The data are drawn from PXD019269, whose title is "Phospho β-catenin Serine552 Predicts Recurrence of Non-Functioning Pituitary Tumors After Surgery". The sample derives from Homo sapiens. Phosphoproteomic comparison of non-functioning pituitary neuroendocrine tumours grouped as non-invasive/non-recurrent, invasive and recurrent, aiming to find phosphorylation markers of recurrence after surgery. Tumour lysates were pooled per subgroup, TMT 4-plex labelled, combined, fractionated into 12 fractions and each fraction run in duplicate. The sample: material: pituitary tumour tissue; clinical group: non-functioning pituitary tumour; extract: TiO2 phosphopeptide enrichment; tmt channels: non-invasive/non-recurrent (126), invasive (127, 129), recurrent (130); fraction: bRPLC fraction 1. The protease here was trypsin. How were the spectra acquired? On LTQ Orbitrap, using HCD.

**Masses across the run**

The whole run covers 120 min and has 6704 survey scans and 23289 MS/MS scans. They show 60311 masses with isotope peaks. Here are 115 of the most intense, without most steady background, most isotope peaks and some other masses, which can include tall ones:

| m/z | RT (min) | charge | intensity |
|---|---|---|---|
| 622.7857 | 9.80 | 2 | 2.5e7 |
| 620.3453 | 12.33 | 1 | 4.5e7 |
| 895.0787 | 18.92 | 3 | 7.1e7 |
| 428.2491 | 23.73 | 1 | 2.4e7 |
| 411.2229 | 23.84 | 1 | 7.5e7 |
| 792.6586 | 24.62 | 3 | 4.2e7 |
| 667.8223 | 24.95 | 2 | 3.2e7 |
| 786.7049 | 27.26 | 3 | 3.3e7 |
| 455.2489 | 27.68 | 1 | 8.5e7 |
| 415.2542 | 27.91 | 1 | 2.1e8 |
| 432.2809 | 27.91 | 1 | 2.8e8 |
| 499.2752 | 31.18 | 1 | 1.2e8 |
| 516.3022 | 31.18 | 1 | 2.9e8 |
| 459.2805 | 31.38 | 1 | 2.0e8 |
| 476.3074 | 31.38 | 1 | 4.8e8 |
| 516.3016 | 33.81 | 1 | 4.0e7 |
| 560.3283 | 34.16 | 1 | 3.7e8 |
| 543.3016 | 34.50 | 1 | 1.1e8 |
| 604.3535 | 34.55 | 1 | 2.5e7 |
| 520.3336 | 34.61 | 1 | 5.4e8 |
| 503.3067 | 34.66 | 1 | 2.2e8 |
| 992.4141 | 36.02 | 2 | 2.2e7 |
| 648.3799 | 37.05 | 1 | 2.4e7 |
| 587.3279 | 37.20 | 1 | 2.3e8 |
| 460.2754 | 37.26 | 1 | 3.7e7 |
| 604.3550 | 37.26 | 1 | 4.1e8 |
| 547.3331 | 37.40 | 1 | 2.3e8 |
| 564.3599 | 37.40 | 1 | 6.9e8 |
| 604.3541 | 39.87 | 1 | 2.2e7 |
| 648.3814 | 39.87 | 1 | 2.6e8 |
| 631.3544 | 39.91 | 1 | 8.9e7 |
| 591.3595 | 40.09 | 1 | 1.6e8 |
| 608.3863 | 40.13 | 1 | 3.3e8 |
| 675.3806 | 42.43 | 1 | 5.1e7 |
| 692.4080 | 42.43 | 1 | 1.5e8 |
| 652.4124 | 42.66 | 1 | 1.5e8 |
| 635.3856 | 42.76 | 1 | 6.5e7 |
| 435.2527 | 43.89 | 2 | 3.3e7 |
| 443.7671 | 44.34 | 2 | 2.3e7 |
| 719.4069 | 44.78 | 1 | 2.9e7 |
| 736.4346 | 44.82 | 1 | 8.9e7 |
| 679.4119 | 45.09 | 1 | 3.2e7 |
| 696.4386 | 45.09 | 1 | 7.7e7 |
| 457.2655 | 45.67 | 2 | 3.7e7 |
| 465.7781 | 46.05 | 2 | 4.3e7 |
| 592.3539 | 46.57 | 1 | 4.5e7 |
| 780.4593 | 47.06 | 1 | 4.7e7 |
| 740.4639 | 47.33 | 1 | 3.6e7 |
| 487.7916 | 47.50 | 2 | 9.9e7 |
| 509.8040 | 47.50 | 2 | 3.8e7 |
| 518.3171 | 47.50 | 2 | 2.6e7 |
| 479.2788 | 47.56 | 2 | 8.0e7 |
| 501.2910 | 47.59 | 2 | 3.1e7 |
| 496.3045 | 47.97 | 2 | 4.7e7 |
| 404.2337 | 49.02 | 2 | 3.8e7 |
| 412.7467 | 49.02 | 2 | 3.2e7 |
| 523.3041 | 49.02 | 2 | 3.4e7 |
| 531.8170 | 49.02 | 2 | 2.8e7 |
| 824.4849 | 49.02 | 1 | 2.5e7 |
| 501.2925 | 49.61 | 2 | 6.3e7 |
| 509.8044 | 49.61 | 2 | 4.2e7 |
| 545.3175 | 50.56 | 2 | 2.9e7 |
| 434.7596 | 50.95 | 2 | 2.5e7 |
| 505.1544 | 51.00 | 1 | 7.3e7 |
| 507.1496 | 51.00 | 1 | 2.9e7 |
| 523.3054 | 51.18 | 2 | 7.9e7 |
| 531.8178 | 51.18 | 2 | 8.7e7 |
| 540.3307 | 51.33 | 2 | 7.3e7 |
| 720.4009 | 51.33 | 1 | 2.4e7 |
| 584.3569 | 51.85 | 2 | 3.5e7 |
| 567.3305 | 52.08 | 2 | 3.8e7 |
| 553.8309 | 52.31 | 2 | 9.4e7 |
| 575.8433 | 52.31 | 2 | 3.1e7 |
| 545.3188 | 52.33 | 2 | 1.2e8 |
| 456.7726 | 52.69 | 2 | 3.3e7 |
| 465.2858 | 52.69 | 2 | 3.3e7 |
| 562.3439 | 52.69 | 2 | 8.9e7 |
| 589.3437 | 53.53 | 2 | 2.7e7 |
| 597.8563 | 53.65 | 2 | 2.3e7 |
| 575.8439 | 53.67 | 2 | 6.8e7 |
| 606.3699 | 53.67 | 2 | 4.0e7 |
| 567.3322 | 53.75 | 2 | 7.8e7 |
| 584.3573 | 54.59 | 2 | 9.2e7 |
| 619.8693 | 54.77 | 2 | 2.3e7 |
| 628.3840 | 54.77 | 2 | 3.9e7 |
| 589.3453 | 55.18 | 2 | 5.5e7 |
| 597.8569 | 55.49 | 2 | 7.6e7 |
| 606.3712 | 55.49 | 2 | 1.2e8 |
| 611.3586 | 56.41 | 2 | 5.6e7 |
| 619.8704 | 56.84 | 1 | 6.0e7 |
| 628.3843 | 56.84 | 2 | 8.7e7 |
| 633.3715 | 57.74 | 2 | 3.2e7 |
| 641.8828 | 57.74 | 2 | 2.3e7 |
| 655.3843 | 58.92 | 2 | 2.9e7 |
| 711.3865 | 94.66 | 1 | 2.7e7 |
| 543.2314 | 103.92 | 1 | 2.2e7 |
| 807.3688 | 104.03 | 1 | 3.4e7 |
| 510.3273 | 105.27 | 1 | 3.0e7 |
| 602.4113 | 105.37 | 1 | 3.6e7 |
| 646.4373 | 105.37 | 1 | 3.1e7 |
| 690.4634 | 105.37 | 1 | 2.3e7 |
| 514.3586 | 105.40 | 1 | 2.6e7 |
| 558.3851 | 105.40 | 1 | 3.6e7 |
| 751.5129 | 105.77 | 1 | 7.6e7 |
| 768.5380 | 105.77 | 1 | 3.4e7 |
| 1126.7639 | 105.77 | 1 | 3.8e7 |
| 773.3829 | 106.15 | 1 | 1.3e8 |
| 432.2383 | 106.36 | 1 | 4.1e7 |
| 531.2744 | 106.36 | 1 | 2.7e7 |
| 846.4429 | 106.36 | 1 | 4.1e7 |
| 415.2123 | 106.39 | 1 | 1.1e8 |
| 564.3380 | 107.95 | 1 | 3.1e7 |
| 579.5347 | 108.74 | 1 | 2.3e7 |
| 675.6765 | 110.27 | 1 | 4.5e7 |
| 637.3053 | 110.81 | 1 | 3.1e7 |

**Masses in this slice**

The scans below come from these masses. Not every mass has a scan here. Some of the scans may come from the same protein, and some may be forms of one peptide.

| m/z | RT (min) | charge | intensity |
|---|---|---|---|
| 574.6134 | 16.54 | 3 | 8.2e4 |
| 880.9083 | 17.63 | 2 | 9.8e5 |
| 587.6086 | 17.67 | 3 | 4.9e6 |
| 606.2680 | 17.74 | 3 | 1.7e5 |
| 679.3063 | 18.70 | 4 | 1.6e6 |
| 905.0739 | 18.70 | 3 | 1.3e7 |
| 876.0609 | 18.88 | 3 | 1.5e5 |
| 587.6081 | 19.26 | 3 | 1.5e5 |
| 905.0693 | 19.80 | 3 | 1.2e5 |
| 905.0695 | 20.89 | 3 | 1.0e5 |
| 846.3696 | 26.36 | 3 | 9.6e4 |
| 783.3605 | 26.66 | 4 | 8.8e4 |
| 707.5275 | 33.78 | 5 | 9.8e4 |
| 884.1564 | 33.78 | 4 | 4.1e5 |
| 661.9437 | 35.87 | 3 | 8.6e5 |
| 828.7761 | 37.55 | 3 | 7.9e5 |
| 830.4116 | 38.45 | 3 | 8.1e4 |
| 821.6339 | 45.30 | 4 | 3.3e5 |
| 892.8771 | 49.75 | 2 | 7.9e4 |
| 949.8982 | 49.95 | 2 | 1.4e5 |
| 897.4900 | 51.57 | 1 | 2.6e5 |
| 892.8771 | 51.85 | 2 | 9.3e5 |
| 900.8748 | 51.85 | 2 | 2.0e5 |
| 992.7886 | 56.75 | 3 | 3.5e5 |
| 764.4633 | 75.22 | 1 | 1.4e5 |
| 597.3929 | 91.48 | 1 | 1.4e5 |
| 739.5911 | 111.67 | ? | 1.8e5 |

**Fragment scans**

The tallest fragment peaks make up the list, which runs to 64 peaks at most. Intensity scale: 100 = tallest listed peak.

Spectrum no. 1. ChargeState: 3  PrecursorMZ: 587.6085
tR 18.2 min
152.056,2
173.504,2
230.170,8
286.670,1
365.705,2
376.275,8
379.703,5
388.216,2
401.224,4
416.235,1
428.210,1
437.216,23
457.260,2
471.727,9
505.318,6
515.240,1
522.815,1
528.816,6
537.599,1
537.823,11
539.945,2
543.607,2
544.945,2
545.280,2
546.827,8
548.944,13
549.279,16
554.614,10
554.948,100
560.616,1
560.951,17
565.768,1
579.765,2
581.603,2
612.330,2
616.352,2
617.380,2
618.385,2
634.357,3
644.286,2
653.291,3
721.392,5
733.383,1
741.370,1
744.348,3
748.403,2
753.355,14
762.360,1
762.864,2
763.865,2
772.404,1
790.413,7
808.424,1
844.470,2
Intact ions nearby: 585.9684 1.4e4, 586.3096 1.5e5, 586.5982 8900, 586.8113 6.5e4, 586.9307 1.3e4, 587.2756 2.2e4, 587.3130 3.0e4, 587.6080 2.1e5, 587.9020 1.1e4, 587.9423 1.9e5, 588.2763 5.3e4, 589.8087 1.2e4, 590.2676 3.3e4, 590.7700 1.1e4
Marked peaks:
m/z 230.170: tag ion
m/z 286.670: b3++
m/z 376.275: y1
m/z 379.703: b5++
m/z 416.235: b2
m/z 428.210: b6-H2O++
m/z 437.216: b6++
m/z 471.727: b7-H3PO4++
m/z 505.318: y2
m/z 515.240: b8-H3PO4++
m/z 554.948: prec-H3PO4+++
m/z 579.765: b9-H3PO4++
m/z 581.603: prec-H2O+++
m/z 612.330: b4-NH3
m/z 616.352: y3-H2O
m/z 634.357: y3
m/z 644.286: b10-H3PO4++
m/z 721.392: y4
m/z 741.370: b5-NH3
m/z 790.413: y5-H3PO4
Shortlist:
  (tmt)-GERGEDS(ph)SEEK(tmt) (secure)
Source protein: Secretogranin-1 (CHGB, P05060)

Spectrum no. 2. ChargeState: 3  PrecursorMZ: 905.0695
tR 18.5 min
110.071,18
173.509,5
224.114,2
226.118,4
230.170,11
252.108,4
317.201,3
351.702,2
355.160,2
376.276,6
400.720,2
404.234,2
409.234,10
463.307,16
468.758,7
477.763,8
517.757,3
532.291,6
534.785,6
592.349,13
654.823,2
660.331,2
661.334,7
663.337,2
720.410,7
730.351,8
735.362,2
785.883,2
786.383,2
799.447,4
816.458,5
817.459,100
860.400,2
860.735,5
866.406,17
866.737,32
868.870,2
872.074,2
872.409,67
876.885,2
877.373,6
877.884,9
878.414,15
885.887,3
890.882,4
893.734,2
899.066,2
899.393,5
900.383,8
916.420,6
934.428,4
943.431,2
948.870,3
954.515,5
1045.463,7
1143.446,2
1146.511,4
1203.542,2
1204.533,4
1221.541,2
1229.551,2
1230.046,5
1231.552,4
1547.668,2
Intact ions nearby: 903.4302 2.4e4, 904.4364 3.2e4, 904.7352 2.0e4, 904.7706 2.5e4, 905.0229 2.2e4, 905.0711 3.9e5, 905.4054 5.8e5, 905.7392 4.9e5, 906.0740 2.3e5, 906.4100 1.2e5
Marked peaks:
m/z 110.071: immonium H
m/z 224.114: internal NH-CO
m/z 226.118: internal PQ
m/z 230.170: tag ion
m/z 252.108: internal NH
m/z 317.201: b1
m/z 351.702: y4-H2O++
m/z 355.160: internal PQE
m/z 376.276: y1
m/z 400.720: y5-NH3++
m/z 404.234: b2
m/z 409.234: y5++
m/z 463.307: y2
m/z 468.758: y6-H2O++
m/z 477.763: y6++
m/z 532.291: b3
m/z 534.785: y7++
m/z 592.349: y3
m/z 654.823: y9-NH3++
m/z 661.334: b4
m/z 663.337: y9++
m/z 720.410: y4
m/z 730.351: b5-H3PO4
m/z 735.362: y11++
m/z 785.883: y12++
m/z 786.383: y12++ 13C
m/z 799.447: y5-H2O
m/z 817.459: y5
m/z 872.409: prec-H3PO4+++
m/z 899.066: prec-H2O+++
m/z 899.393: prec-NH3+++
m/z 916.420: b7-H3PO4
m/z 934.428: y15-H2O++
m/z 943.431: y15++
m/z 948.870: b15++
m/z 954.515: y6
m/z 1045.463: b8-H3PO4
m/z 1143.446: b8
m/z 1146.511: b9-H3PO4
m/z 1547.668: b13-H3PO4
Shortlist:
  (tmt)-SSQES(ph)GEETGSQENHPQESK(tmt) (secure)
Source protein: Secretogranin-1 (CHGB, P05060)

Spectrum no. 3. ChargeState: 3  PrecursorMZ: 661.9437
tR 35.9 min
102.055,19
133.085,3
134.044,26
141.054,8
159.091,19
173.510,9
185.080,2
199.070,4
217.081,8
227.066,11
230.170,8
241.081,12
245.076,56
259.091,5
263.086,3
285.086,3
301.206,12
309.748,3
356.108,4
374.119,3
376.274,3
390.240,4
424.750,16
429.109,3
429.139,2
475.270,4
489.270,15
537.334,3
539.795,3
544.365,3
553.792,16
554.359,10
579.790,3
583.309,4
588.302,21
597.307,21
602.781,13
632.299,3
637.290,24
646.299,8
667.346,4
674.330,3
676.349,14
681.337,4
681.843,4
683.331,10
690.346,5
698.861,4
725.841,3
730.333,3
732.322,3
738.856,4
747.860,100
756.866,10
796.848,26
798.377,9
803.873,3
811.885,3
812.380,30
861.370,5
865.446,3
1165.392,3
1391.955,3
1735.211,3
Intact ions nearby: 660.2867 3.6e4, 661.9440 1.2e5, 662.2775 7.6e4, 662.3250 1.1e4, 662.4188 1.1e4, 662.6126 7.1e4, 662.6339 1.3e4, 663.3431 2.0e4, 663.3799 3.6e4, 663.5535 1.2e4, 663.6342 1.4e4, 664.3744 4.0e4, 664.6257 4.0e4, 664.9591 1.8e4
Marked peaks:
m/z 102.055: immonium E
m/z 134.044: y1
m/z 159.091: immonium W
m/z 199.070: internal ES-H2O
m/z 217.081: internal ES
m/z 230.170: tag ion
m/z 241.081: internal EE-H2O
m/z 245.076: y2-H2O
m/z 259.091: internal EE
m/z 263.086: y2
m/z 301.206: b1
m/z 374.119: y3-H2O
m/z 390.240: b5++
m/z 424.750: b6-H3PO4++
m/z 489.270: b7-H3PO4++
m/z 537.334: b3-NH3
m/z 553.792: b8-H3PO4++
m/z 554.359: b3
m/z 597.307: b9-H3PO4++
m/z 602.781: b8++
m/z 637.290: b9-H2O++
m/z 646.299: b9++
m/z 690.346: b10-H3PO4++
m/z 730.333: b10-H2O++
m/z 747.860: b11-H3PO4++
m/z 796.848: b11++
m/z 812.380: b12-H3PO4++
m/z 861.370: b12++
Shortlist:
  (tmt)-APRPQS(ph)EESWDEED (secure)
Source protein: Secretogranin-1 (CHGB, P05060)

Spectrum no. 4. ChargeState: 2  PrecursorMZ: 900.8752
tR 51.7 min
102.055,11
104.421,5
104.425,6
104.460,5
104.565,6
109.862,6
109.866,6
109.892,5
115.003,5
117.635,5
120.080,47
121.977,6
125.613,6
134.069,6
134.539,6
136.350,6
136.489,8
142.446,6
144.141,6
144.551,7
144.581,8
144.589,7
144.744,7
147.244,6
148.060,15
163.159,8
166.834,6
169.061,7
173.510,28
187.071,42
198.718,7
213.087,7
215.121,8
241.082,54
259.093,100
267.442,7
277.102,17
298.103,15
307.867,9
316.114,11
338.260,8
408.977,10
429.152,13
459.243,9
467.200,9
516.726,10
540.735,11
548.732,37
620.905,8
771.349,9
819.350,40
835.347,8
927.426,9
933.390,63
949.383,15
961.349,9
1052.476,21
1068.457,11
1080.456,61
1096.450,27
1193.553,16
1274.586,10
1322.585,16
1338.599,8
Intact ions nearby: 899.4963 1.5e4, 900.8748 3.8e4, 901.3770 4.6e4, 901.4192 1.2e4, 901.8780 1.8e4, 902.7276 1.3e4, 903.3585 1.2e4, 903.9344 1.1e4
Marked peaks:
m/z 102.055: immonium E
m/z 120.080: immonium F
m/z 148.060: y1
m/z 259.093: y2-H2O
m/z 277.102: y2
m/z 298.103: internal EGE-H2O
m/z 316.114: internal EGE
m/z 459.243: b2
m/z 771.349: b5-CH4SO
m/z 835.347: b5
m/z 949.383: b6
m/z 1068.457: a7
m/z 1096.450: b7
m/z 1274.586: b9-CH4SO
m/z 1338.599: b9
Shortlist:
  (tmt)-DNM(ox)NDNFLEGEEE (secure)
Source protein: Secretogranin-1 (CHGB, P05060)

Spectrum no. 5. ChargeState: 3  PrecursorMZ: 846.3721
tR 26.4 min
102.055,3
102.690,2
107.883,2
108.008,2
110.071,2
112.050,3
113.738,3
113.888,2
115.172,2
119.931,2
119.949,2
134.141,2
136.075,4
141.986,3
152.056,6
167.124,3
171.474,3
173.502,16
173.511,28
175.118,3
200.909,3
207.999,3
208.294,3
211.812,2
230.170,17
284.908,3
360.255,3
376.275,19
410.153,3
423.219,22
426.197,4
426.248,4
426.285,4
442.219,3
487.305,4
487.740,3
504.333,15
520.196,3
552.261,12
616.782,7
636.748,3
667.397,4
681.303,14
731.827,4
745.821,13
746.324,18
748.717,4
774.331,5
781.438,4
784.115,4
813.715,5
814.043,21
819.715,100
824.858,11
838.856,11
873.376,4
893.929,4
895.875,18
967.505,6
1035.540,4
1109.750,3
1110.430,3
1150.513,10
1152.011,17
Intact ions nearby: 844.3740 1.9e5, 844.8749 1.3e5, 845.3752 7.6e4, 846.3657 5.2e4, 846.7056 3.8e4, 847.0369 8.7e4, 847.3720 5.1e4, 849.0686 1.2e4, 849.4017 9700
Marked peaks:
m/z 102.055: immonium E
m/z 136.075: immonium Y
m/z 230.170: tag ion
m/z 376.275: y1
m/z 423.219: b5++
m/z 487.305: y2-NH3
m/z 487.740: b6++
m/z 504.333: y2
m/z 552.261: b7++
m/z 616.782: b8++
m/z 681.303: b9++
m/z 745.821: b10++
m/z 746.324: b10++ 13C
m/z 774.331: b11++
m/z 813.715: prec-H3PO4+++
m/z 838.856: b12++
m/z 895.875: b13++
Shortlist:
  (tmt)-SQREDEEEEEGENY(ph)QK(tmt) (secure)
Source protein: Secretogranin-1 (CHGB, P05060)

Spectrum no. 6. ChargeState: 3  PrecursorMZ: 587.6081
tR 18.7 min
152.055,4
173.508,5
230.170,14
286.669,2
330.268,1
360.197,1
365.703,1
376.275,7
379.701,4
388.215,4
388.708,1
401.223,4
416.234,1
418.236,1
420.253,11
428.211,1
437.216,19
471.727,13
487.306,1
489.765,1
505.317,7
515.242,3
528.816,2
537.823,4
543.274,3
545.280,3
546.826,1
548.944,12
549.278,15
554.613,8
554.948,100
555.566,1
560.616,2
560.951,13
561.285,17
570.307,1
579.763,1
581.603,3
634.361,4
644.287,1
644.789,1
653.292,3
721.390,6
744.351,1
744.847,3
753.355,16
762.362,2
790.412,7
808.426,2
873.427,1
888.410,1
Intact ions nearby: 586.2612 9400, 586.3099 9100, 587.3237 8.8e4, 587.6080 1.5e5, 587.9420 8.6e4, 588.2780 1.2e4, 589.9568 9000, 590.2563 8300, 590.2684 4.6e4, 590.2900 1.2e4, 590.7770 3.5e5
The same precursor as scan 1. The peaks in common include scan 1's b2, b3++, b5++, b6++, y1, y2, y3 and y4.
Marked peaks:
m/z 230.170: tag ion
m/z 286.669: b3++
m/z 376.275: y1
m/z 379.701: b5++
m/z 416.234: b2
m/z 428.211: b6-H2O++
m/z 437.216: b6++
m/z 471.727: b7-H3PO4++
m/z 487.306: y2-H2O
m/z 505.317: y2
m/z 515.242: b8-H3PO4++
m/z 554.948: prec-H3PO4+++
m/z 579.763: b9-H3PO4++
m/z 581.603: prec-H2O+++
m/z 634.361: y3
m/z 644.287: b10-H3PO4++
m/z 644.789: b10-H3PO4++ 13C
m/z 721.390: y4
m/z 790.412: y5-H3PO4
m/z 873.427: b6
Shortlist:
  (tmt)-GERGEDS(ph)SEEK(tmt) (secure)
Source protein: Secretogranin-1 (CHGB, P05060)

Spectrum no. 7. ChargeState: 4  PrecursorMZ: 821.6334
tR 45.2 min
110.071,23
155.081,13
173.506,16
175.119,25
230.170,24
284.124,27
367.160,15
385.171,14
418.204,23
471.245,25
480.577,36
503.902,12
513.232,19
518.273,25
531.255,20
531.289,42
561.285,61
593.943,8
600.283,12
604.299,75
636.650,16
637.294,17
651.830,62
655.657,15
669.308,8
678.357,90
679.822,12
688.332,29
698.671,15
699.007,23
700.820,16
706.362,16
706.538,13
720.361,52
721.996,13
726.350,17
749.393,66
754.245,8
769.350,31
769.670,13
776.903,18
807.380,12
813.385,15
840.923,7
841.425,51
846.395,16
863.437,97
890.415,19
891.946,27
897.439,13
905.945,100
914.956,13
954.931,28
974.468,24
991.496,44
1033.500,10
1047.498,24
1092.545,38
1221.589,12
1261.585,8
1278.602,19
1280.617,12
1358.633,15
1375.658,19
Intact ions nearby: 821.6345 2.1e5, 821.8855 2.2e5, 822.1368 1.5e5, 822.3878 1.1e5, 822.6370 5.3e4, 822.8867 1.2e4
Marked peaks:
m/z 110.071: immonium H
m/z 155.081: internal PG
m/z 175.119: y1
m/z 230.170: tag ion
m/z 284.124: internal EPG
m/z 385.171: internal PGET
m/z 418.204: y3
m/z 513.232: b9+++
m/z 531.255: b3
m/z 531.289: y4
m/z 593.943: b11+++
m/z 600.283: b4-H3PO4
m/z 651.830: b8-H3PO4++
m/z 669.308: b13+++
m/z 678.357: y5
m/z 679.822: y12-NH3++
m/z 688.332: y12++
m/z 700.820: b8++
m/z 720.361: b9-H3PO4++
m/z 749.393: y6
m/z 769.350: b9++
m/z 776.903: b10-H3PO4++
m/z 841.425: b11-H3PO4++
m/z 863.437: y7
m/z 890.415: b11++
m/z 905.945: b12-H3PO4++
m/z 954.931: b12++
m/z 974.468: y8-NH3
m/z 991.496: y8
m/z 1047.498: b15-H3PO4++
m/z 1092.545: y9
m/z 1221.589: y10
m/z 1261.585: y11-NH3
m/z 1278.602: y11
m/z 1358.633: y12-NH3
m/z 1375.658: y12
Shortlist:
  (tmt)-GEDS(ph)SEEK(tmt)HLEEPGETQNAFLNER (favoured)
  (tmt)-GEDSS(ph)EEK(tmt)HLEEPGETQNAFLNER (outside chance)
The fragments leave the site open.
Source protein: Secretogranin-1 (CHGB, P05060)

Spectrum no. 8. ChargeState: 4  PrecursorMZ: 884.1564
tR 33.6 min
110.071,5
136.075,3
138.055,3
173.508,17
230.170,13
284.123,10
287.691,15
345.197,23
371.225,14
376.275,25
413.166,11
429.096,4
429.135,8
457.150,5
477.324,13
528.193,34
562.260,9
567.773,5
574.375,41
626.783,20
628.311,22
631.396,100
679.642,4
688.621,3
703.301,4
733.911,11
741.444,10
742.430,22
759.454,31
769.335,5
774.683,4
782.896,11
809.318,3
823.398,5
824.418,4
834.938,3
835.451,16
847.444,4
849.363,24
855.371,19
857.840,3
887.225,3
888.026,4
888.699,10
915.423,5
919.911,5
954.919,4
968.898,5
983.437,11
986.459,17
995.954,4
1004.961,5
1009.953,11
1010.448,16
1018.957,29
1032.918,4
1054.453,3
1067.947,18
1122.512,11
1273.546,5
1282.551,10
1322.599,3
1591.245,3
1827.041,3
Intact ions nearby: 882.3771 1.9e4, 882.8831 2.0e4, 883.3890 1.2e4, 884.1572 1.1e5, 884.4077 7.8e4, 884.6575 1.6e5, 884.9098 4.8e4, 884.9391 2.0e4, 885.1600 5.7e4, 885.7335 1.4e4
Marked peaks:
m/z 110.071: immonium H
m/z 230.170: tag ion
m/z 284.123: internal PAD
m/z 287.691: y3++
m/z 345.197: b1
m/z 371.225: y5-H2O++
m/z 376.275: y1
m/z 413.166: internal PGEE
m/z 477.324: y2
m/z 528.193: internal PGEED
m/z 562.260: b9++
m/z 574.375: y3
m/z 626.783: b10++
m/z 628.311: b4
m/z 631.396: y4
m/z 688.621: b18+++
m/z 741.444: y5-H2O
m/z 742.430: y5-NH3
m/z 759.454: y5
m/z 888.026: b24+++
m/z 915.423: b7
m/z 954.919: b17-H3PO4++
m/z 983.437: b18-H3PO4++
m/z 986.459: b8
m/z 1018.957: b19-H3PO4++
m/z 1067.947: b19++
m/z 1282.551: b24-H3PO4++
Shortlist:
  (tmt)-DPADASEAHESSS(ph)RGEAGAPGEEDIQGPTK(tmt) (outside chance)
  (tmt)-DPADASEAHESS(ph)SRGEAGAPGEEDIQGPTK(tmt) (outside chance)
  (tmt)-DPADASEAHES(ph)SSRGEAGAPGEEDIQGPTK(tmt) (outside chance)
The fragments leave the site open.
Source protein: Secretogranin-1 (CHGB, P05060)

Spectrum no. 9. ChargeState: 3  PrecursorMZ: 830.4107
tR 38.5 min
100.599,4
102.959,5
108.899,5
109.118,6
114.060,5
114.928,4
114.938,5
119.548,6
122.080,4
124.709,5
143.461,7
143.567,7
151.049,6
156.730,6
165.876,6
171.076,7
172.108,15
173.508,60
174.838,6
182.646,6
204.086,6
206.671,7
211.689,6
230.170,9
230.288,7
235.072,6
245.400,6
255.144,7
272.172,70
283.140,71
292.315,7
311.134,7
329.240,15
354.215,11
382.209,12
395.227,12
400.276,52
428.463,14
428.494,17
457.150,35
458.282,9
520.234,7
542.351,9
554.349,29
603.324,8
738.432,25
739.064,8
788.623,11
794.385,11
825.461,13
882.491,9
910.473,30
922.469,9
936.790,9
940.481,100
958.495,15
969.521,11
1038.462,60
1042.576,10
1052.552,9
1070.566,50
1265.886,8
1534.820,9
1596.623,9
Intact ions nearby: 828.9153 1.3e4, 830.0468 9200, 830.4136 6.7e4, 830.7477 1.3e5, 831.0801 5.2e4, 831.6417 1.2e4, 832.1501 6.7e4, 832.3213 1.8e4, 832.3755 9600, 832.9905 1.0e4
Marked peaks:
m/z 230.170: tag ion
m/z 255.144: y2-NH3
m/z 272.172: y2
m/z 283.140: internal PGQ
m/z 329.240: b1
m/z 382.209: internal PGQV
m/z 400.276: b2
m/z 554.349: b4
m/z 738.432: b6
m/z 825.461: b7
m/z 882.491: b8
m/z 940.481: y10-H3PO4
m/z 969.521: b9
m/z 1038.462: y10
m/z 1042.576: a10
m/z 1052.552: b10-H2O
m/z 1070.566: b10
Shortlist:
  (tmt)-VAPGPSSGSTPGQVPGSSALSS(ph)PR (uncertain)
  (tmt)-VAPGPSSGSTPGQVPGS(ph)SALSSPR (outside chance)
  (tmt)-VAPGPSSGSTPGQVPGSS(ph)ALSSPR (outside chance)
  (tmt)-VAPGPSSGSTPGQVPGSSALS(ph)SPR (outside chance)
The fragments leave the site open.
Source protein: Neuron navigator 1 (NAV1, Q8NEY1)

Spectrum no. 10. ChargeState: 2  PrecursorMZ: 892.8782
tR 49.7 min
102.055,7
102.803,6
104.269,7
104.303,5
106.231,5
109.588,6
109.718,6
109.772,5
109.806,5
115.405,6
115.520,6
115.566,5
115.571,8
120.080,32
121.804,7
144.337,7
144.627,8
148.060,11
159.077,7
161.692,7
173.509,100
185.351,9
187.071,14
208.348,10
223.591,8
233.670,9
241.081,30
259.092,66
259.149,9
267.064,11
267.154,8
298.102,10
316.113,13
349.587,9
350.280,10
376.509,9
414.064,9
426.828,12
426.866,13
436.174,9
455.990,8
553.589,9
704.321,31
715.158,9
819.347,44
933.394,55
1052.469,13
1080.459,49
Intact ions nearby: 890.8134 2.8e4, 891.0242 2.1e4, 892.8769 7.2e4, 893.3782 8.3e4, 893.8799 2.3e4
Relative to scan 4, this peptide measures about 15.99 Da lighter. The peaks in common include that scan's y1. Moved by the same mass: scan 4's b5 to 819.347, b6 to 933.394, b7 to 1080.459.
Marked peaks:
m/z 102.055: immonium E
m/z 120.080: immonium F
m/z 148.060: y1
m/z 259.092: y2-H2O
m/z 298.102: internal EGE-H2O
m/z 316.113: internal EGE
m/z 704.321: b4
m/z 819.347: b5
m/z 933.394: b6
m/z 1052.469: a7
m/z 1080.459: b7
Shortlist:
  (tmt)-DNMNDNFLEGEEE (favoured)
Source protein: Secretogranin-1 (CHGB, P05060), if the peptide is right

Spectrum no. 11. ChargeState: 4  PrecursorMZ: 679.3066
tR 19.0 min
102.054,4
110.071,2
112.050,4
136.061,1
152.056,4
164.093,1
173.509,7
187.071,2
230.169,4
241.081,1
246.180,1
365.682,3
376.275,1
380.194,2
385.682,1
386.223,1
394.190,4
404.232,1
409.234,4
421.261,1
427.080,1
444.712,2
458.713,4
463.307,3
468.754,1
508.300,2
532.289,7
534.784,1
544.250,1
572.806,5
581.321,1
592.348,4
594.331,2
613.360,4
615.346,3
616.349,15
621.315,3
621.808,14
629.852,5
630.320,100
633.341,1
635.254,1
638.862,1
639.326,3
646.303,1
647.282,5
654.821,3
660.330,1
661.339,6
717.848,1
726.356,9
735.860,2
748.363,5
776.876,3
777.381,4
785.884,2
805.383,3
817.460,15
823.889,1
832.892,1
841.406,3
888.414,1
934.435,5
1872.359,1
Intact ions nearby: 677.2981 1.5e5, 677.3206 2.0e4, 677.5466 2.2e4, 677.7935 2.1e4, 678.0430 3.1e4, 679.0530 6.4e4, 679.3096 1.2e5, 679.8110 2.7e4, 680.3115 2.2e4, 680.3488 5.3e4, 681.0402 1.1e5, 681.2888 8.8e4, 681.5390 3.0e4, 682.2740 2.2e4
Marked peaks:
m/z 102.054: immonium E
m/z 110.071: immonium H
m/z 230.169: tag ion
m/z 376.275: y1
m/z 386.223: b2-H2O
m/z 404.232: b2
m/z 409.234: y5++
m/z 463.307: y2
m/z 468.754: y6-H2O++
m/z 532.289: b3
m/z 534.784: y7++
m/z 592.348: y3
m/z 633.341: a4
m/z 654.821: y9-NH3++
m/z 661.339: b4
m/z 726.356: y11-H3PO4++
m/z 748.363: b5
m/z 776.876: y12-H3PO4++
m/z 777.381: y12-H3PO4++ 13C
m/z 805.383: b6
m/z 817.460: y5
m/z 841.406: y13-H3PO4++
m/z 934.435: b7
Shortlist:
  (tmt)-SSQESGEETGS(ph)QENHPQESK(tmt) isolated at M+1 (probable)
Source protein: Secretogranin-1 (CHGB, P05060)

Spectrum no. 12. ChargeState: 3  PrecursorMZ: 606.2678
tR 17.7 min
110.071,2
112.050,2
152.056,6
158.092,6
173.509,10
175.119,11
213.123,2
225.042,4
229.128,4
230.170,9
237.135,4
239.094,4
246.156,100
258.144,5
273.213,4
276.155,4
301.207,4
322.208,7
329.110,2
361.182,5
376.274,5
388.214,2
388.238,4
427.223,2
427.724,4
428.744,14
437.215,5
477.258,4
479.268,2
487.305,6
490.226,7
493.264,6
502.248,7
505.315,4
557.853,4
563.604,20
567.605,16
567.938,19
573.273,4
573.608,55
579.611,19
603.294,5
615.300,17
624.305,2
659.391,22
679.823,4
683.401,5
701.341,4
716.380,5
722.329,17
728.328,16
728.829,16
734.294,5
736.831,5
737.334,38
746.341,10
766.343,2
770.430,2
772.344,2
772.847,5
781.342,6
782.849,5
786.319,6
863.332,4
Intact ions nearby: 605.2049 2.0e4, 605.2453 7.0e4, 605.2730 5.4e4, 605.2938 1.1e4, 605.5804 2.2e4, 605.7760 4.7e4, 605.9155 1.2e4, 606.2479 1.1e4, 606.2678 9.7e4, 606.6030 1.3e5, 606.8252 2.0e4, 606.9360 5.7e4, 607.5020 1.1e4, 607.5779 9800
Marked peaks:
m/z 158.092: y1-NH3
m/z 175.119: y1
m/z 229.128: y2-NH3
m/z 230.170: tag ion
m/z 246.156: y2
m/z 273.213: a1
m/z 301.207: b1
m/z 322.208: b4++
m/z 361.182: y3
m/z 388.238: b2
m/z 428.744: b7-H3PO4++
m/z 487.305: b3
m/z 490.226: y4
m/z 493.264: b8-H3PO4++
m/z 573.608: prec-H3PO4+++
m/z 615.300: b10-H3PO4++
m/z 679.823: b11-H3PO4++
m/z 683.401: b5-NH3
m/z 734.294: y6
m/z 737.334: b12-H3PO4++
m/z 770.430: b6-NH3
m/z 772.847: b13-H3PO4++
m/z 786.319: b12++
m/z 863.332: y7
Shortlist:
  (tmt)-ASVRGSS(ph)EEDEDAR (favoured)
  (tmt)-ASVRGS(ph)SEEDEDAR (outside chance)
The fragments leave the site open.
Source protein: LEM domain-containing protein 2 (LEMD2, Q8NC56)

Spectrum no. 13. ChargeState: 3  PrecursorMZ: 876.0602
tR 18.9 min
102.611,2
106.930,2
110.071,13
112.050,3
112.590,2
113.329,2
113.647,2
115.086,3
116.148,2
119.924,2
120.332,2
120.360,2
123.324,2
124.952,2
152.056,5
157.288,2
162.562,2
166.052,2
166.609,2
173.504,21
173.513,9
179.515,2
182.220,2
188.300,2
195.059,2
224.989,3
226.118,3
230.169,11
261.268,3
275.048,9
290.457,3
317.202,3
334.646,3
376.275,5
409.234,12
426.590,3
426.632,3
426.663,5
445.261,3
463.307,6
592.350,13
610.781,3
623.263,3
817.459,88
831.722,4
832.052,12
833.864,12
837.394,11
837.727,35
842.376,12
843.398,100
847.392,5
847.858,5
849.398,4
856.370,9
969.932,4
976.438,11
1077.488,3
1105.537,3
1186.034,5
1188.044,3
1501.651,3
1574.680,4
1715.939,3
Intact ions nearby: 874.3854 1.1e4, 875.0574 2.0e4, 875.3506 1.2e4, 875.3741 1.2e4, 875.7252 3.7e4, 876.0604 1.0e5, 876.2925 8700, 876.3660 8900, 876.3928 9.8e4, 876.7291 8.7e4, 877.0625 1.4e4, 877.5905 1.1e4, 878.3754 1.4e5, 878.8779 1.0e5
Against scan 2, the neutral mass is about 87.03 Da lighter. Recurring here: that scan's b1, y1, y2, y3, y5 and y5++. Shifted by that mass: that scan's b3 to 445.261 (b2 here).
Marked peaks:
m/z 110.071: immonium H
m/z 226.118: internal PQ
m/z 230.169: tag ion
m/z 317.202: b1
m/z 376.275: y1
m/z 409.234: y5++
m/z 445.261: b2
m/z 463.307: y2
m/z 592.350: y3
m/z 817.459: y5
m/z 843.398: prec-H3PO4+++
m/z 847.392: b6
m/z 856.370: b14-H3PO4++
m/z 976.438: b7
m/z 1077.488: b8
m/z 1574.680: b13-H3PO4
Shortlist:
  (tmt)-SQESGEETGS(ph)QENHPQESK(tmt) (probable)
Source protein: Secretogranin-1 (CHGB, P05060)

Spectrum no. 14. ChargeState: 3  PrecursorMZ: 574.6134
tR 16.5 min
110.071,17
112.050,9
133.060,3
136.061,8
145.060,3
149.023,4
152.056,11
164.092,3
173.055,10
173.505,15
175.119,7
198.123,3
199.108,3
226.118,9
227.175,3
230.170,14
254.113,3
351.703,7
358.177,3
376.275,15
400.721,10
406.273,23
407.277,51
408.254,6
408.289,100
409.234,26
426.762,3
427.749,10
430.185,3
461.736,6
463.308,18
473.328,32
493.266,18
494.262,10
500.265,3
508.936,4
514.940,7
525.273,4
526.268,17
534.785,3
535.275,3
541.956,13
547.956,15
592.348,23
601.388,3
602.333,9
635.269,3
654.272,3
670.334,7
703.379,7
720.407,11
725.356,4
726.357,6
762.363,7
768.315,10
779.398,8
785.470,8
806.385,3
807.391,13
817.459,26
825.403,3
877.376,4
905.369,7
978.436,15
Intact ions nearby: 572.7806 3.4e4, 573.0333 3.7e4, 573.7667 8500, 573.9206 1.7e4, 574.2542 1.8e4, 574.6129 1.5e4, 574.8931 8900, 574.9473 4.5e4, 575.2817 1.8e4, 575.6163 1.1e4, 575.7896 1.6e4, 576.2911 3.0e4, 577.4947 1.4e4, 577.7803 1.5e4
Compared with scan 13, the neutral mass is about 904.34 Da lighter. Recurring here: that scan's y1, y2, y3, y5 and y5++.
Marked peaks:
m/z 110.071: immonium H
m/z 230.170: tag ion
m/z 351.703: y4-H2O++
m/z 376.275: y1
m/z 400.721: y5-NH3++
m/z 409.234: y5++
m/z 463.308: y2
m/z 526.268: y7-NH3++
m/z 534.785: y7++
m/z 541.956: prec-H3PO4+++
m/z 592.348: y3
m/z 654.272: b3
m/z 670.334: b4-H3PO4
m/z 703.379: y4-NH3
m/z 720.407: y4
m/z 768.315: b4
m/z 807.391: b5-H3PO4
m/z 817.459: y5
m/z 877.376: a5
m/z 905.369: b5
Shortlist:
  (tmt)-S(ph)QENHPQESK(tmt) (secure)
Source protein: Secretogranin-1 (CHGB, P05060)

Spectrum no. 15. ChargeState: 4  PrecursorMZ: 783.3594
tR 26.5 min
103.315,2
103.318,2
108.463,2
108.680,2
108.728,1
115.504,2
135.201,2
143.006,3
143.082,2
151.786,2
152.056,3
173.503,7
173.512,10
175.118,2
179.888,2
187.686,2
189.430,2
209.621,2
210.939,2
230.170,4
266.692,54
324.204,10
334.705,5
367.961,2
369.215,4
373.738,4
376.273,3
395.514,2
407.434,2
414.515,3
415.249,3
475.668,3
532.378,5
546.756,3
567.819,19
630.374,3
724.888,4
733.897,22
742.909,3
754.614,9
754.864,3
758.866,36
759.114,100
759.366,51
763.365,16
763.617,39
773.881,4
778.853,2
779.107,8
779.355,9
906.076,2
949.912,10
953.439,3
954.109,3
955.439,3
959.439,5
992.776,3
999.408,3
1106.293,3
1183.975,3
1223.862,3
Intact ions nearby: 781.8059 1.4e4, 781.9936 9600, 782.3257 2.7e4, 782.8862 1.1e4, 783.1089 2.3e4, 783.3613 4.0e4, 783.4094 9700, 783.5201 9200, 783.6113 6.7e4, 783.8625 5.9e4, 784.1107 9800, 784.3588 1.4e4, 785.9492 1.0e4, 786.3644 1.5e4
Marked peaks:
m/z 175.118: y1
m/z 230.170: tag ion
m/z 266.692: y2++
m/z 324.204: y3++
m/z 334.705: b4++
m/z 369.215: b5-H3PO4++
m/z 373.738: y4++
m/z 415.249: b2
m/z 532.378: y2
m/z 546.756: b7++
m/z 567.819: y8++
m/z 630.374: y3-NH3
m/z 758.866: prec-H3PO4++++
m/z 759.114: prec-H3PO4++++ 13C
m/z 759.366: prec-H3PO4++++ 13C2
m/z 763.365: b12-H3PO4++
m/z 773.881: y12-H2O++
m/z 778.853: prec-H2O++++
m/z 779.107: prec-NH3++++
m/z 779.355: prec-NH3++++ 13C
m/z 906.076: y21+++
m/z 949.912: b15-H3PO4++
m/z 955.439: y15++
m/z 1183.975: b19-H2O++
Shortlist:
  (tmt)-GQPRS(ph)QEESEEGEEDATSEVDK(tmt)R (secure)
Source protein: Secretogranin-1 (CHGB, P05060)

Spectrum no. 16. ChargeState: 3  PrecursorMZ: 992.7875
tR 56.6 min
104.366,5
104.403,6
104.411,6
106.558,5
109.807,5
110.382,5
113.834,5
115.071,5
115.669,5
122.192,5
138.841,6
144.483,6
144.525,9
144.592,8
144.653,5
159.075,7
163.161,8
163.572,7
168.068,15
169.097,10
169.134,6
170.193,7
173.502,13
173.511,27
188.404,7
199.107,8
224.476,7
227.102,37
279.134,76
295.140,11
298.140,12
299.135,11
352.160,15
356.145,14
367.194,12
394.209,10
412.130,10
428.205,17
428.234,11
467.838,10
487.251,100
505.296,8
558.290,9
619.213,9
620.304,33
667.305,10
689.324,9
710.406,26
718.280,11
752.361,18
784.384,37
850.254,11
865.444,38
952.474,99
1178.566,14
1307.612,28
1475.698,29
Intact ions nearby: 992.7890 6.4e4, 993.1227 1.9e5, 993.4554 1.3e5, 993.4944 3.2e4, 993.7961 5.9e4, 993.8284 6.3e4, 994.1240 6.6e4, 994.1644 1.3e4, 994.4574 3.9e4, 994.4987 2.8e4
Marked peaks:
m/z 159.075: internal SA
m/z 169.097: internal PA
m/z 199.107: internal PE-CO
m/z 227.102: internal PE
m/z 298.140: internal EPA
m/z 299.135: internal PGGS
m/z 356.145: internal PEE
m/z 487.251: y6
m/z 505.296: b2
m/z 558.290: y7
m/z 619.213: internal PES(ph)PQ
m/z 718.280: internal PES(ph)PQV
m/z 752.361: b4
m/z 784.384: y9
m/z 865.444: b5
m/z 952.474: b6
m/z 1178.566: b8
m/z 1307.612: b9
m/z 1475.698: b11
Shortlist:
  (tmt)-FQSC(cam)LSPEEPAPES(ph)PQVPEAPGGSAV (probable)
Source protein: TSC22 domain family protein 3 (TSC22D3, Q99576)

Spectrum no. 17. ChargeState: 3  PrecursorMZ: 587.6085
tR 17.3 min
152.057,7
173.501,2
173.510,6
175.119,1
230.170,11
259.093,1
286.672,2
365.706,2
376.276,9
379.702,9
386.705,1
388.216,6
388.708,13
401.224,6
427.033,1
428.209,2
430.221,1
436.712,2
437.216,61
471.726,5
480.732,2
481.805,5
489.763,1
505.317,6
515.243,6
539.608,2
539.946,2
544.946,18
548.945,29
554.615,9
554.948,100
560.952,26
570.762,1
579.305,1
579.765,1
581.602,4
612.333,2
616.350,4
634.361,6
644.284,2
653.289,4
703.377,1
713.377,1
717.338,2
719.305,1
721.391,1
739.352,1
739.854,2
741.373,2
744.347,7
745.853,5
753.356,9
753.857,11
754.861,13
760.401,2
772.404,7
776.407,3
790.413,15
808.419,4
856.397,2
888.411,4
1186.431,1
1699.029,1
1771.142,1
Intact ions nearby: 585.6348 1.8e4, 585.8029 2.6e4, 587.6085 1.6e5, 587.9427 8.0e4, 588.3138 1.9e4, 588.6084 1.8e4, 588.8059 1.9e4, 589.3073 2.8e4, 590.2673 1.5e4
The same precursor as scan 1. The peaks in common include scan 1's b3++, b5++, b6++, y1, y2, y3 and y4.
Marked peaks:
m/z 230.170: tag ion
m/z 259.093: internal EE
m/z 286.672: b3++
m/z 376.276: y1
m/z 379.702: b5++
m/z 428.209: b6-H2O++
m/z 437.216: b6++
m/z 471.726: b7-H3PO4++
m/z 505.317: y2
m/z 515.243: b8-H3PO4++
m/z 554.948: prec-H3PO4+++
m/z 579.765: b9-H3PO4++
m/z 581.602: prec-H2O+++
m/z 612.333: b4-NH3
m/z 616.350: y3-H2O
m/z 634.361: y3
m/z 644.284: b10-H3PO4++
m/z 703.377: y4-H2O
m/z 721.391: y4
m/z 741.373: b5-NH3
m/z 790.413: y5-H3PO4
m/z 856.397: b6-NH3
Shortlist:
  (tmt)-GERGEDS(ph)SEEK(tmt) (favoured)
  (tmt)-GERGEDSS(ph)EEK(tmt) (outside chance)
The fragments leave the site open.
Source protein: Secretogranin-1 (CHGB, P05060)

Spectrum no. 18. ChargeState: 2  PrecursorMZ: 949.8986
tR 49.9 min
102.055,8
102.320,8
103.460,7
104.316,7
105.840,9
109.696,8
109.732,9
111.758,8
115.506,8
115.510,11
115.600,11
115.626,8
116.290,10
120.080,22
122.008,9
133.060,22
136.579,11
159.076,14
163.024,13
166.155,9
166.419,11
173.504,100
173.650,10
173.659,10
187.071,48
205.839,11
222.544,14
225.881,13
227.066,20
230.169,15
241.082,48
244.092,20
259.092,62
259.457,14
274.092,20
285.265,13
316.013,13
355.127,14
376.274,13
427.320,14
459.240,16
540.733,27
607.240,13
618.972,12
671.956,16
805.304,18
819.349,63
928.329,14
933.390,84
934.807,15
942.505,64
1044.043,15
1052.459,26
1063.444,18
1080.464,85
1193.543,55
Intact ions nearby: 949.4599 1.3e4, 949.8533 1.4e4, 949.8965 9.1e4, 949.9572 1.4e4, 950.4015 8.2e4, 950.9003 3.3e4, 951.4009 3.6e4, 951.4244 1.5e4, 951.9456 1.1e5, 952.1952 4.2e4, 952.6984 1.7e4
Marked peaks:
m/z 102.055: immonium E
m/z 120.080: immonium F
m/z 133.060: y1
m/z 230.169: tag ion
m/z 244.092: y2-H2O
m/z 459.240: b2
m/z 819.349: b5
m/z 933.390: b6
m/z 1052.459: a7
m/z 1063.444: b7-NH3
m/z 1080.464: b7
m/z 1193.543: b8
Shortlist:
  (tmt)-DNMNDNFLEGEEEN (uncertain)
Source protein: Secretogranin-1 (CHGB, P05060), if the peptide is right

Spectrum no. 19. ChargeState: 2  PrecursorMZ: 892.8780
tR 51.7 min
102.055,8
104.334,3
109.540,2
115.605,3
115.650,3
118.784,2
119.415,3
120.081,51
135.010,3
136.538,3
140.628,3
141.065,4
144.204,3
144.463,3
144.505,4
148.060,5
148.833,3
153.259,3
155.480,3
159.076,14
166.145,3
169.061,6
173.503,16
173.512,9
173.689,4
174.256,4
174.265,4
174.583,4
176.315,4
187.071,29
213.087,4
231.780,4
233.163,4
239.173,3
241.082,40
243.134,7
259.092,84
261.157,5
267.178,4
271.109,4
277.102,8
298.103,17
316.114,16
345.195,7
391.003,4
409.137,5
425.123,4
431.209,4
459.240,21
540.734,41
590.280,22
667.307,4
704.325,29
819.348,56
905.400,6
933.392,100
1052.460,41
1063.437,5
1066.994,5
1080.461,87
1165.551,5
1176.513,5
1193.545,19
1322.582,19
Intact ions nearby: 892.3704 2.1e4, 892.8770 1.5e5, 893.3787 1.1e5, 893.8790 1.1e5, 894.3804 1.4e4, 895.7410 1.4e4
Against scan 4, the neutral mass is about 15.99 Da lighter. The peaks in common include that scan's b2, y1 and y2. Moved by the same mass: that scan's b5 to 819.348, b6 to 933.392, b7 to 1080.461, b9 to 1322.582.
Marked peaks:
m/z 102.055: immonium E
m/z 120.081: immonium F
m/z 148.060: y1
m/z 159.076: internal EG-CO
m/z 169.061: internal EG-H2O
m/z 187.071: internal EG
m/z 233.163: internal FL-CO
m/z 243.134: internal LE
m/z 259.092: y2-H2O
m/z 261.157: internal FL
m/z 277.102: y2
m/z 298.103: internal EGE-H2O
m/z 316.114: internal EGE
m/z 345.195: b1
m/z 459.240: b2
m/z 590.280: b3
m/z 704.325: b4
m/z 819.348: b5
m/z 905.400: a6
m/z 933.392: b6
m/z 1052.460: a7
m/z 1063.437: b7-NH3
m/z 1080.461: b7
m/z 1165.551: a8
m/z 1176.513: b8-NH3
m/z 1193.545: b8
m/z 1322.582: b9
Shortlist:
  (tmt)-DNMNDNFLEGEEE (secure)
Source protein: Secretogranin-1 (CHGB, P05060)

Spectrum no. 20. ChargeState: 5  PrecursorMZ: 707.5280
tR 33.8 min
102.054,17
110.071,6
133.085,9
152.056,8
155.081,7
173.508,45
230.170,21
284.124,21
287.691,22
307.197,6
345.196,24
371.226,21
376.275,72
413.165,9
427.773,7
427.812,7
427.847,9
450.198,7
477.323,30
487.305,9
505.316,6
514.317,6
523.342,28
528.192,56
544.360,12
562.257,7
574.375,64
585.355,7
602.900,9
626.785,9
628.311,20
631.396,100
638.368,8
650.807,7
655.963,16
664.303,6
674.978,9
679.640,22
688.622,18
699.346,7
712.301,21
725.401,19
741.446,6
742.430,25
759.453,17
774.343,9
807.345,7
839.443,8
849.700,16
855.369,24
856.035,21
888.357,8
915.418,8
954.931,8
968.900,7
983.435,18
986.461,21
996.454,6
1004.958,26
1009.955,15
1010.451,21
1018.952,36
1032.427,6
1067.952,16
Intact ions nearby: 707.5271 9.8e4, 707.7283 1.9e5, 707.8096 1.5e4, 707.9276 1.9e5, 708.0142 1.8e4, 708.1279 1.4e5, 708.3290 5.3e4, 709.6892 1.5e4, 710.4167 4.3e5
Marked peaks:
m/z 102.054: immonium E
m/z 110.071: immonium H
m/z 155.081: internal PG
m/z 230.170: tag ion
m/z 284.124: internal PAD
m/z 287.691: y3++
m/z 307.197: y4-H2O++
m/z 345.196: b1
m/z 371.226: y5-H2O++
m/z 376.275: y1
m/z 413.165: internal PGEE
m/z 477.323: y2
m/z 528.192: internal PGEED
m/z 574.375: y3
m/z 626.785: b10++
m/z 628.311: b4
m/z 631.396: y4
m/z 688.622: b18+++
m/z 699.346: b5
m/z 712.301: b19+++
m/z 741.446: y5-H2O
m/z 742.430: y5-NH3
m/z 759.453: y5
m/z 915.418: b7
m/z 954.931: b17-H3PO4++
m/z 983.435: b18-H3PO4++
m/z 986.461: b8
m/z 1018.952: b19-H3PO4++
m/z 1032.427: b18++
m/z 1067.952: b19++
Shortlist:
  (tmt)-DPADASEAHES(ph)SSRGEAGAPGEEDIQGPTK(tmt) (outside chance)
  (tmt)-DPADASEAHESS(ph)SRGEAGAPGEEDIQGPTK(tmt) (outside chance)
  (tmt)-DPADASEAHESSS(ph)RGEAGAPGEEDIQGPTK(tmt) (outside chance)
The fragments leave the site open.
Source protein: Secretogranin-1 (CHGB, P05060)

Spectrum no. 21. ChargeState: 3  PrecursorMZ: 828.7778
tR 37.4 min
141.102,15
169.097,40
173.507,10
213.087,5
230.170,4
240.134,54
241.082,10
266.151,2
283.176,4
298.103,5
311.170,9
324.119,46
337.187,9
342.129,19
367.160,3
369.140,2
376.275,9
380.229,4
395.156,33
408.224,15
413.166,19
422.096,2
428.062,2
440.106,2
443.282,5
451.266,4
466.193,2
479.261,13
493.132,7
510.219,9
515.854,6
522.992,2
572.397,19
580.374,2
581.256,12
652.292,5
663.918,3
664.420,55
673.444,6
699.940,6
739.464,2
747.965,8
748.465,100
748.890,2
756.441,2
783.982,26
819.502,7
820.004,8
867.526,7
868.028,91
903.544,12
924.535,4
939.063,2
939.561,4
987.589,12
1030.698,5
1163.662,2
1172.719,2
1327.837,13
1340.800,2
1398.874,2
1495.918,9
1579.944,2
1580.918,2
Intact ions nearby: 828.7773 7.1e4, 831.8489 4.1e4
Marked peaks:
m/z 141.102: internal AP-CO
m/z 169.097: internal AP
m/z 230.170: tag ion
m/z 240.134: internal APA
m/z 241.082: b2-H3PO4
m/z 266.151: internal PAP
m/z 311.170: internal APAA
m/z 337.187: internal PAAP
m/z 342.129: b3-H3PO4
m/z 376.275: y1
m/z 408.224: internal PAAPA
m/z 413.166: b4-H3PO4
m/z 422.096: b3-H2O
m/z 440.106: b3
m/z 479.261: internal PAAPAA
m/z 493.132: b4-H2O
m/z 510.219: b5-H3PO4
m/z 515.854: y5++
m/z 572.397: y3
m/z 580.374: y6++
m/z 581.256: b6-H3PO4
m/z 652.292: b7-H3PO4
m/z 664.420: y8++
m/z 673.444: y4
m/z 699.940: y9++
m/z 739.464: y10-H2O++
m/z 748.465: y10++
m/z 756.441: internal PAEK(tmt)T
m/z 783.982: y11++
m/z 819.502: y12++
m/z 820.004: y12++ 13C
m/z 868.028: y13++
m/z 903.544: y14++
m/z 939.063: y15++
m/z 987.589: y16++
m/z 1030.698: y5
m/z 1327.837: y8
m/z 1398.874: y9
m/z 1495.918: y10
Shortlist:
  (ac)-S(ph)ETAPAAPAAPAPAEK(tmt)TPVK(tmt) (probable)
  (ac)-SET(ph)APAAPAAPAPAEK(tmt)TPVK(tmt) (outside chance)
The fragments leave the site open.
Source protein: Histone H1.4 (H1-4, P10412)

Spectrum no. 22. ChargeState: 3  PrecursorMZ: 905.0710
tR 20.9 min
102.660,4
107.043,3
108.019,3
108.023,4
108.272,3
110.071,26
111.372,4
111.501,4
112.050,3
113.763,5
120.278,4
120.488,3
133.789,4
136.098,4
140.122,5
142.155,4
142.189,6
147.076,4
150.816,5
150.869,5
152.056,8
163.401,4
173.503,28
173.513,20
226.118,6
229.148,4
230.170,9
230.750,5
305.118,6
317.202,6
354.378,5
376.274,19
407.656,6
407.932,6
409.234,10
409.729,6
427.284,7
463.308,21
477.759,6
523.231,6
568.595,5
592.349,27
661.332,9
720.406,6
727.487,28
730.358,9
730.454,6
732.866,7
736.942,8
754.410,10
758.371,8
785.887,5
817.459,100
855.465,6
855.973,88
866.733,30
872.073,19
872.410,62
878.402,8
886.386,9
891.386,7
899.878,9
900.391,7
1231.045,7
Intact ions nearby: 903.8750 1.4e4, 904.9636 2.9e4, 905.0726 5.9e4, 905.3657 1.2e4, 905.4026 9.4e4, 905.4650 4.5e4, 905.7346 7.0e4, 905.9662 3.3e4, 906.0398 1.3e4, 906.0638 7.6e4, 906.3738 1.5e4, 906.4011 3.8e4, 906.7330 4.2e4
The same precursor as scan 2, but 2 min later. Shared peaks include that scan's y1, y2, y3, y4, y5, y5++, y6++ and y12++.
Marked peaks:
m/z 110.071: immonium H
m/z 226.118: internal PQ
m/z 230.170: tag ion
m/z 317.202: b1
m/z 376.274: y1
m/z 409.234: y5++
m/z 463.308: y2
m/z 477.759: y6++
m/z 592.349: y3
m/z 661.332: b4
m/z 720.406: y4
m/z 730.358: b5-H3PO4
m/z 785.887: y12++
m/z 817.459: y5
m/z 872.410: prec-H3PO4+++
m/z 899.878: b15-H3PO4++
Shortlist:
  (tmt)-SSQES(ph)GEETGSQENHPQESK(tmt) (probable)
Source protein: Secretogranin-1 (CHGB, P05060)

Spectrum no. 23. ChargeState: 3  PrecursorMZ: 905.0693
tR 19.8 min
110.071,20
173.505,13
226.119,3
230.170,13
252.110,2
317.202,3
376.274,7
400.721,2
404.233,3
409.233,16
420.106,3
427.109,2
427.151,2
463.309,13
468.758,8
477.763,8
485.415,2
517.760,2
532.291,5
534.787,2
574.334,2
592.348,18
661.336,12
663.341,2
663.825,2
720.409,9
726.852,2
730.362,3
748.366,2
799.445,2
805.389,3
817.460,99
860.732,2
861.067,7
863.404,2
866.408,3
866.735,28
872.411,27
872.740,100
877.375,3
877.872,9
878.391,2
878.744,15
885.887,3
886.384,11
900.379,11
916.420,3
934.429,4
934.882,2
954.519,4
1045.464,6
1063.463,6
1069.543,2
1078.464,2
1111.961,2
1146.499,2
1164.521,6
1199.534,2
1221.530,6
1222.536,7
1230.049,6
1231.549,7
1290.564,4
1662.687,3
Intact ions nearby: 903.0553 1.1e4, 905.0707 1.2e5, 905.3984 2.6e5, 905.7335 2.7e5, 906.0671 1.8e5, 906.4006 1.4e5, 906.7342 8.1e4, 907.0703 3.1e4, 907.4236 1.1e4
The same precursor as scan 2. A modification may sit on another residue here, which would move the fragments between the two sites. Shared peaks include that scan's y3, y4, y5, y5++, y6, y6++, y7++ and y9++.
Marked peaks:
m/z 110.071: immonium H
m/z 226.119: internal PQ
m/z 230.170: tag ion
m/z 252.110: internal NH
m/z 317.202: b1
m/z 376.274: y1
m/z 400.721: y5-NH3++
m/z 404.233: b2
m/z 409.233: y5++
m/z 463.309: y2
m/z 468.758: y6-H2O++
m/z 477.763: y6++
m/z 532.291: b3
m/z 534.787: y7++
m/z 574.334: y3-H2O
m/z 592.348: y3
m/z 661.336: b4
m/z 663.341: y9++
m/z 720.409: y4
m/z 730.362: b5-H2O
m/z 748.366: b5
m/z 799.445: y5-H2O
m/z 805.389: b6
m/z 817.460: y5
m/z 872.411: prec-H3PO4+++
m/z 916.420: b7-H2O
m/z 934.429: b7
m/z 954.519: y6
m/z 1045.464: b8-H2O
m/z 1063.463: b8
m/z 1146.499: b9-H2O
m/z 1164.521: b9
m/z 1221.530: b10
m/z 1222.536: b10 13C
m/z 1290.564: b11-H3PO4
Shortlist:
  (tmt)-SSQESGEETGS(ph)QENHPQESK(tmt) (secure)
Source protein: Secretogranin-1 (CHGB, P05060)

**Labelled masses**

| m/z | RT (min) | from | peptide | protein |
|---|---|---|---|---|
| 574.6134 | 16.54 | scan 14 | (tmt)-S(ph)QENHPQESK(tmt) | CHGB |
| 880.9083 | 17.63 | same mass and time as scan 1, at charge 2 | (tmt)-GERGEDS(ph)SEEK(tmt) | CHGB |
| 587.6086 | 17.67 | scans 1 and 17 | (tmt)-GERGEDS(ph)SEEK(tmt) | CHGB |
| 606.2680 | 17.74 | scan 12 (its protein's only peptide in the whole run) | (tmt)-ASVRGSS(ph)EEDEDAR (site uncertain) | LEMD2 (rests on one peptide) |
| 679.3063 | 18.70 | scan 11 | (tmt)-SSQESGEETGS(ph)QENHPQESK(tmt) isolated at M+1 | CHGB |
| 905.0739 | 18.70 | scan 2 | (tmt)-SSQES(ph)GEETGSQENHPQESK(tmt) | CHGB |
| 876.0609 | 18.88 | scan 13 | (tmt)-SQESGEETGS(ph)QENHPQESK(tmt) | CHGB |
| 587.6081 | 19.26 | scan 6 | (tmt)-GERGEDS(ph)SEEK(tmt) | CHGB |
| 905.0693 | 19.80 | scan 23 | (tmt)-SSQESGEETGS(ph)QENHPQESK(tmt) | CHGB |
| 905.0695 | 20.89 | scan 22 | (tmt)-SSQES(ph)GEETGSQENHPQESK(tmt) | CHGB |
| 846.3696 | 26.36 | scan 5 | (tmt)-SQREDEEEEEGENY(ph)QK(tmt) | CHGB |
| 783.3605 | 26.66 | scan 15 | (tmt)-GQPRS(ph)QEESEEGEEDATSEVDK(tmt)R | CHGB |
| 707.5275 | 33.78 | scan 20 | (tmt)-DPADASEAHES(ph)SSRGEAGAPGEEDIQGPTK(tmt) (site uncertain) | CHGB |
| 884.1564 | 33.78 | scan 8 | (tmt)-DPADASEAHESSS(ph)RGEAGAPGEEDIQGPTK(tmt) (site uncertain) | CHGB |
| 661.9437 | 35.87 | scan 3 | (tmt)-APRPQS(ph)EESWDEED | CHGB |
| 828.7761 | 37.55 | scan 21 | (ac)-S(ph)ETAPAAPAAPAPAEK(tmt)TPVK(tmt) (site uncertain) | H1-4 |
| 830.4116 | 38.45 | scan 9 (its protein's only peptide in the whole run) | (tmt)-VAPGPSSGSTPGQVPGSSALSS(ph)PR (site uncertain) | NAV1 (rests on one peptide) |
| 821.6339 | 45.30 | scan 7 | (tmt)-GEDS(ph)SEEK(tmt)HLEEPGETQNAFLNER (site uncertain) | CHGB |
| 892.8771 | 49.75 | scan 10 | (tmt)-DNMNDNFLEGEEE (uncertain) | CHGB, if the peptide is right |
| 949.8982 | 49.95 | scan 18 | (tmt)-DNMNDNFLEGEEEN (only a guess) | CHGB, if the peptide is right |
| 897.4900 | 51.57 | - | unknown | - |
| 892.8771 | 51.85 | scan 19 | (tmt)-DNMNDNFLEGEEE | CHGB |
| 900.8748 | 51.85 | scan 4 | (tmt)-DNM(ox)NDNFLEGEEE | CHGB |
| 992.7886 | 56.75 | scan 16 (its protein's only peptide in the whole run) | (tmt)-FQSC(cam)LSPEEPAPES(ph)PQVPEAPGGSAV | TSC22D3 (rests on one peptide) |
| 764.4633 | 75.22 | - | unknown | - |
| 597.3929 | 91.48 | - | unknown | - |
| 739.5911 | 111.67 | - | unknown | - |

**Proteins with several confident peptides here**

- Scans 1, 2, 3, 4, 5, 6, 7, 8, 11, 13, 14, 15, 17, 19, 20, 22 and 23: 10 peptides of Secretogranin-1 (CHGB, P05060). These scans cover residues 88-117, 160-202, 235-277, 372-385 and 540-552 of its 677 residues. Scans 10 and 18 may belong here too.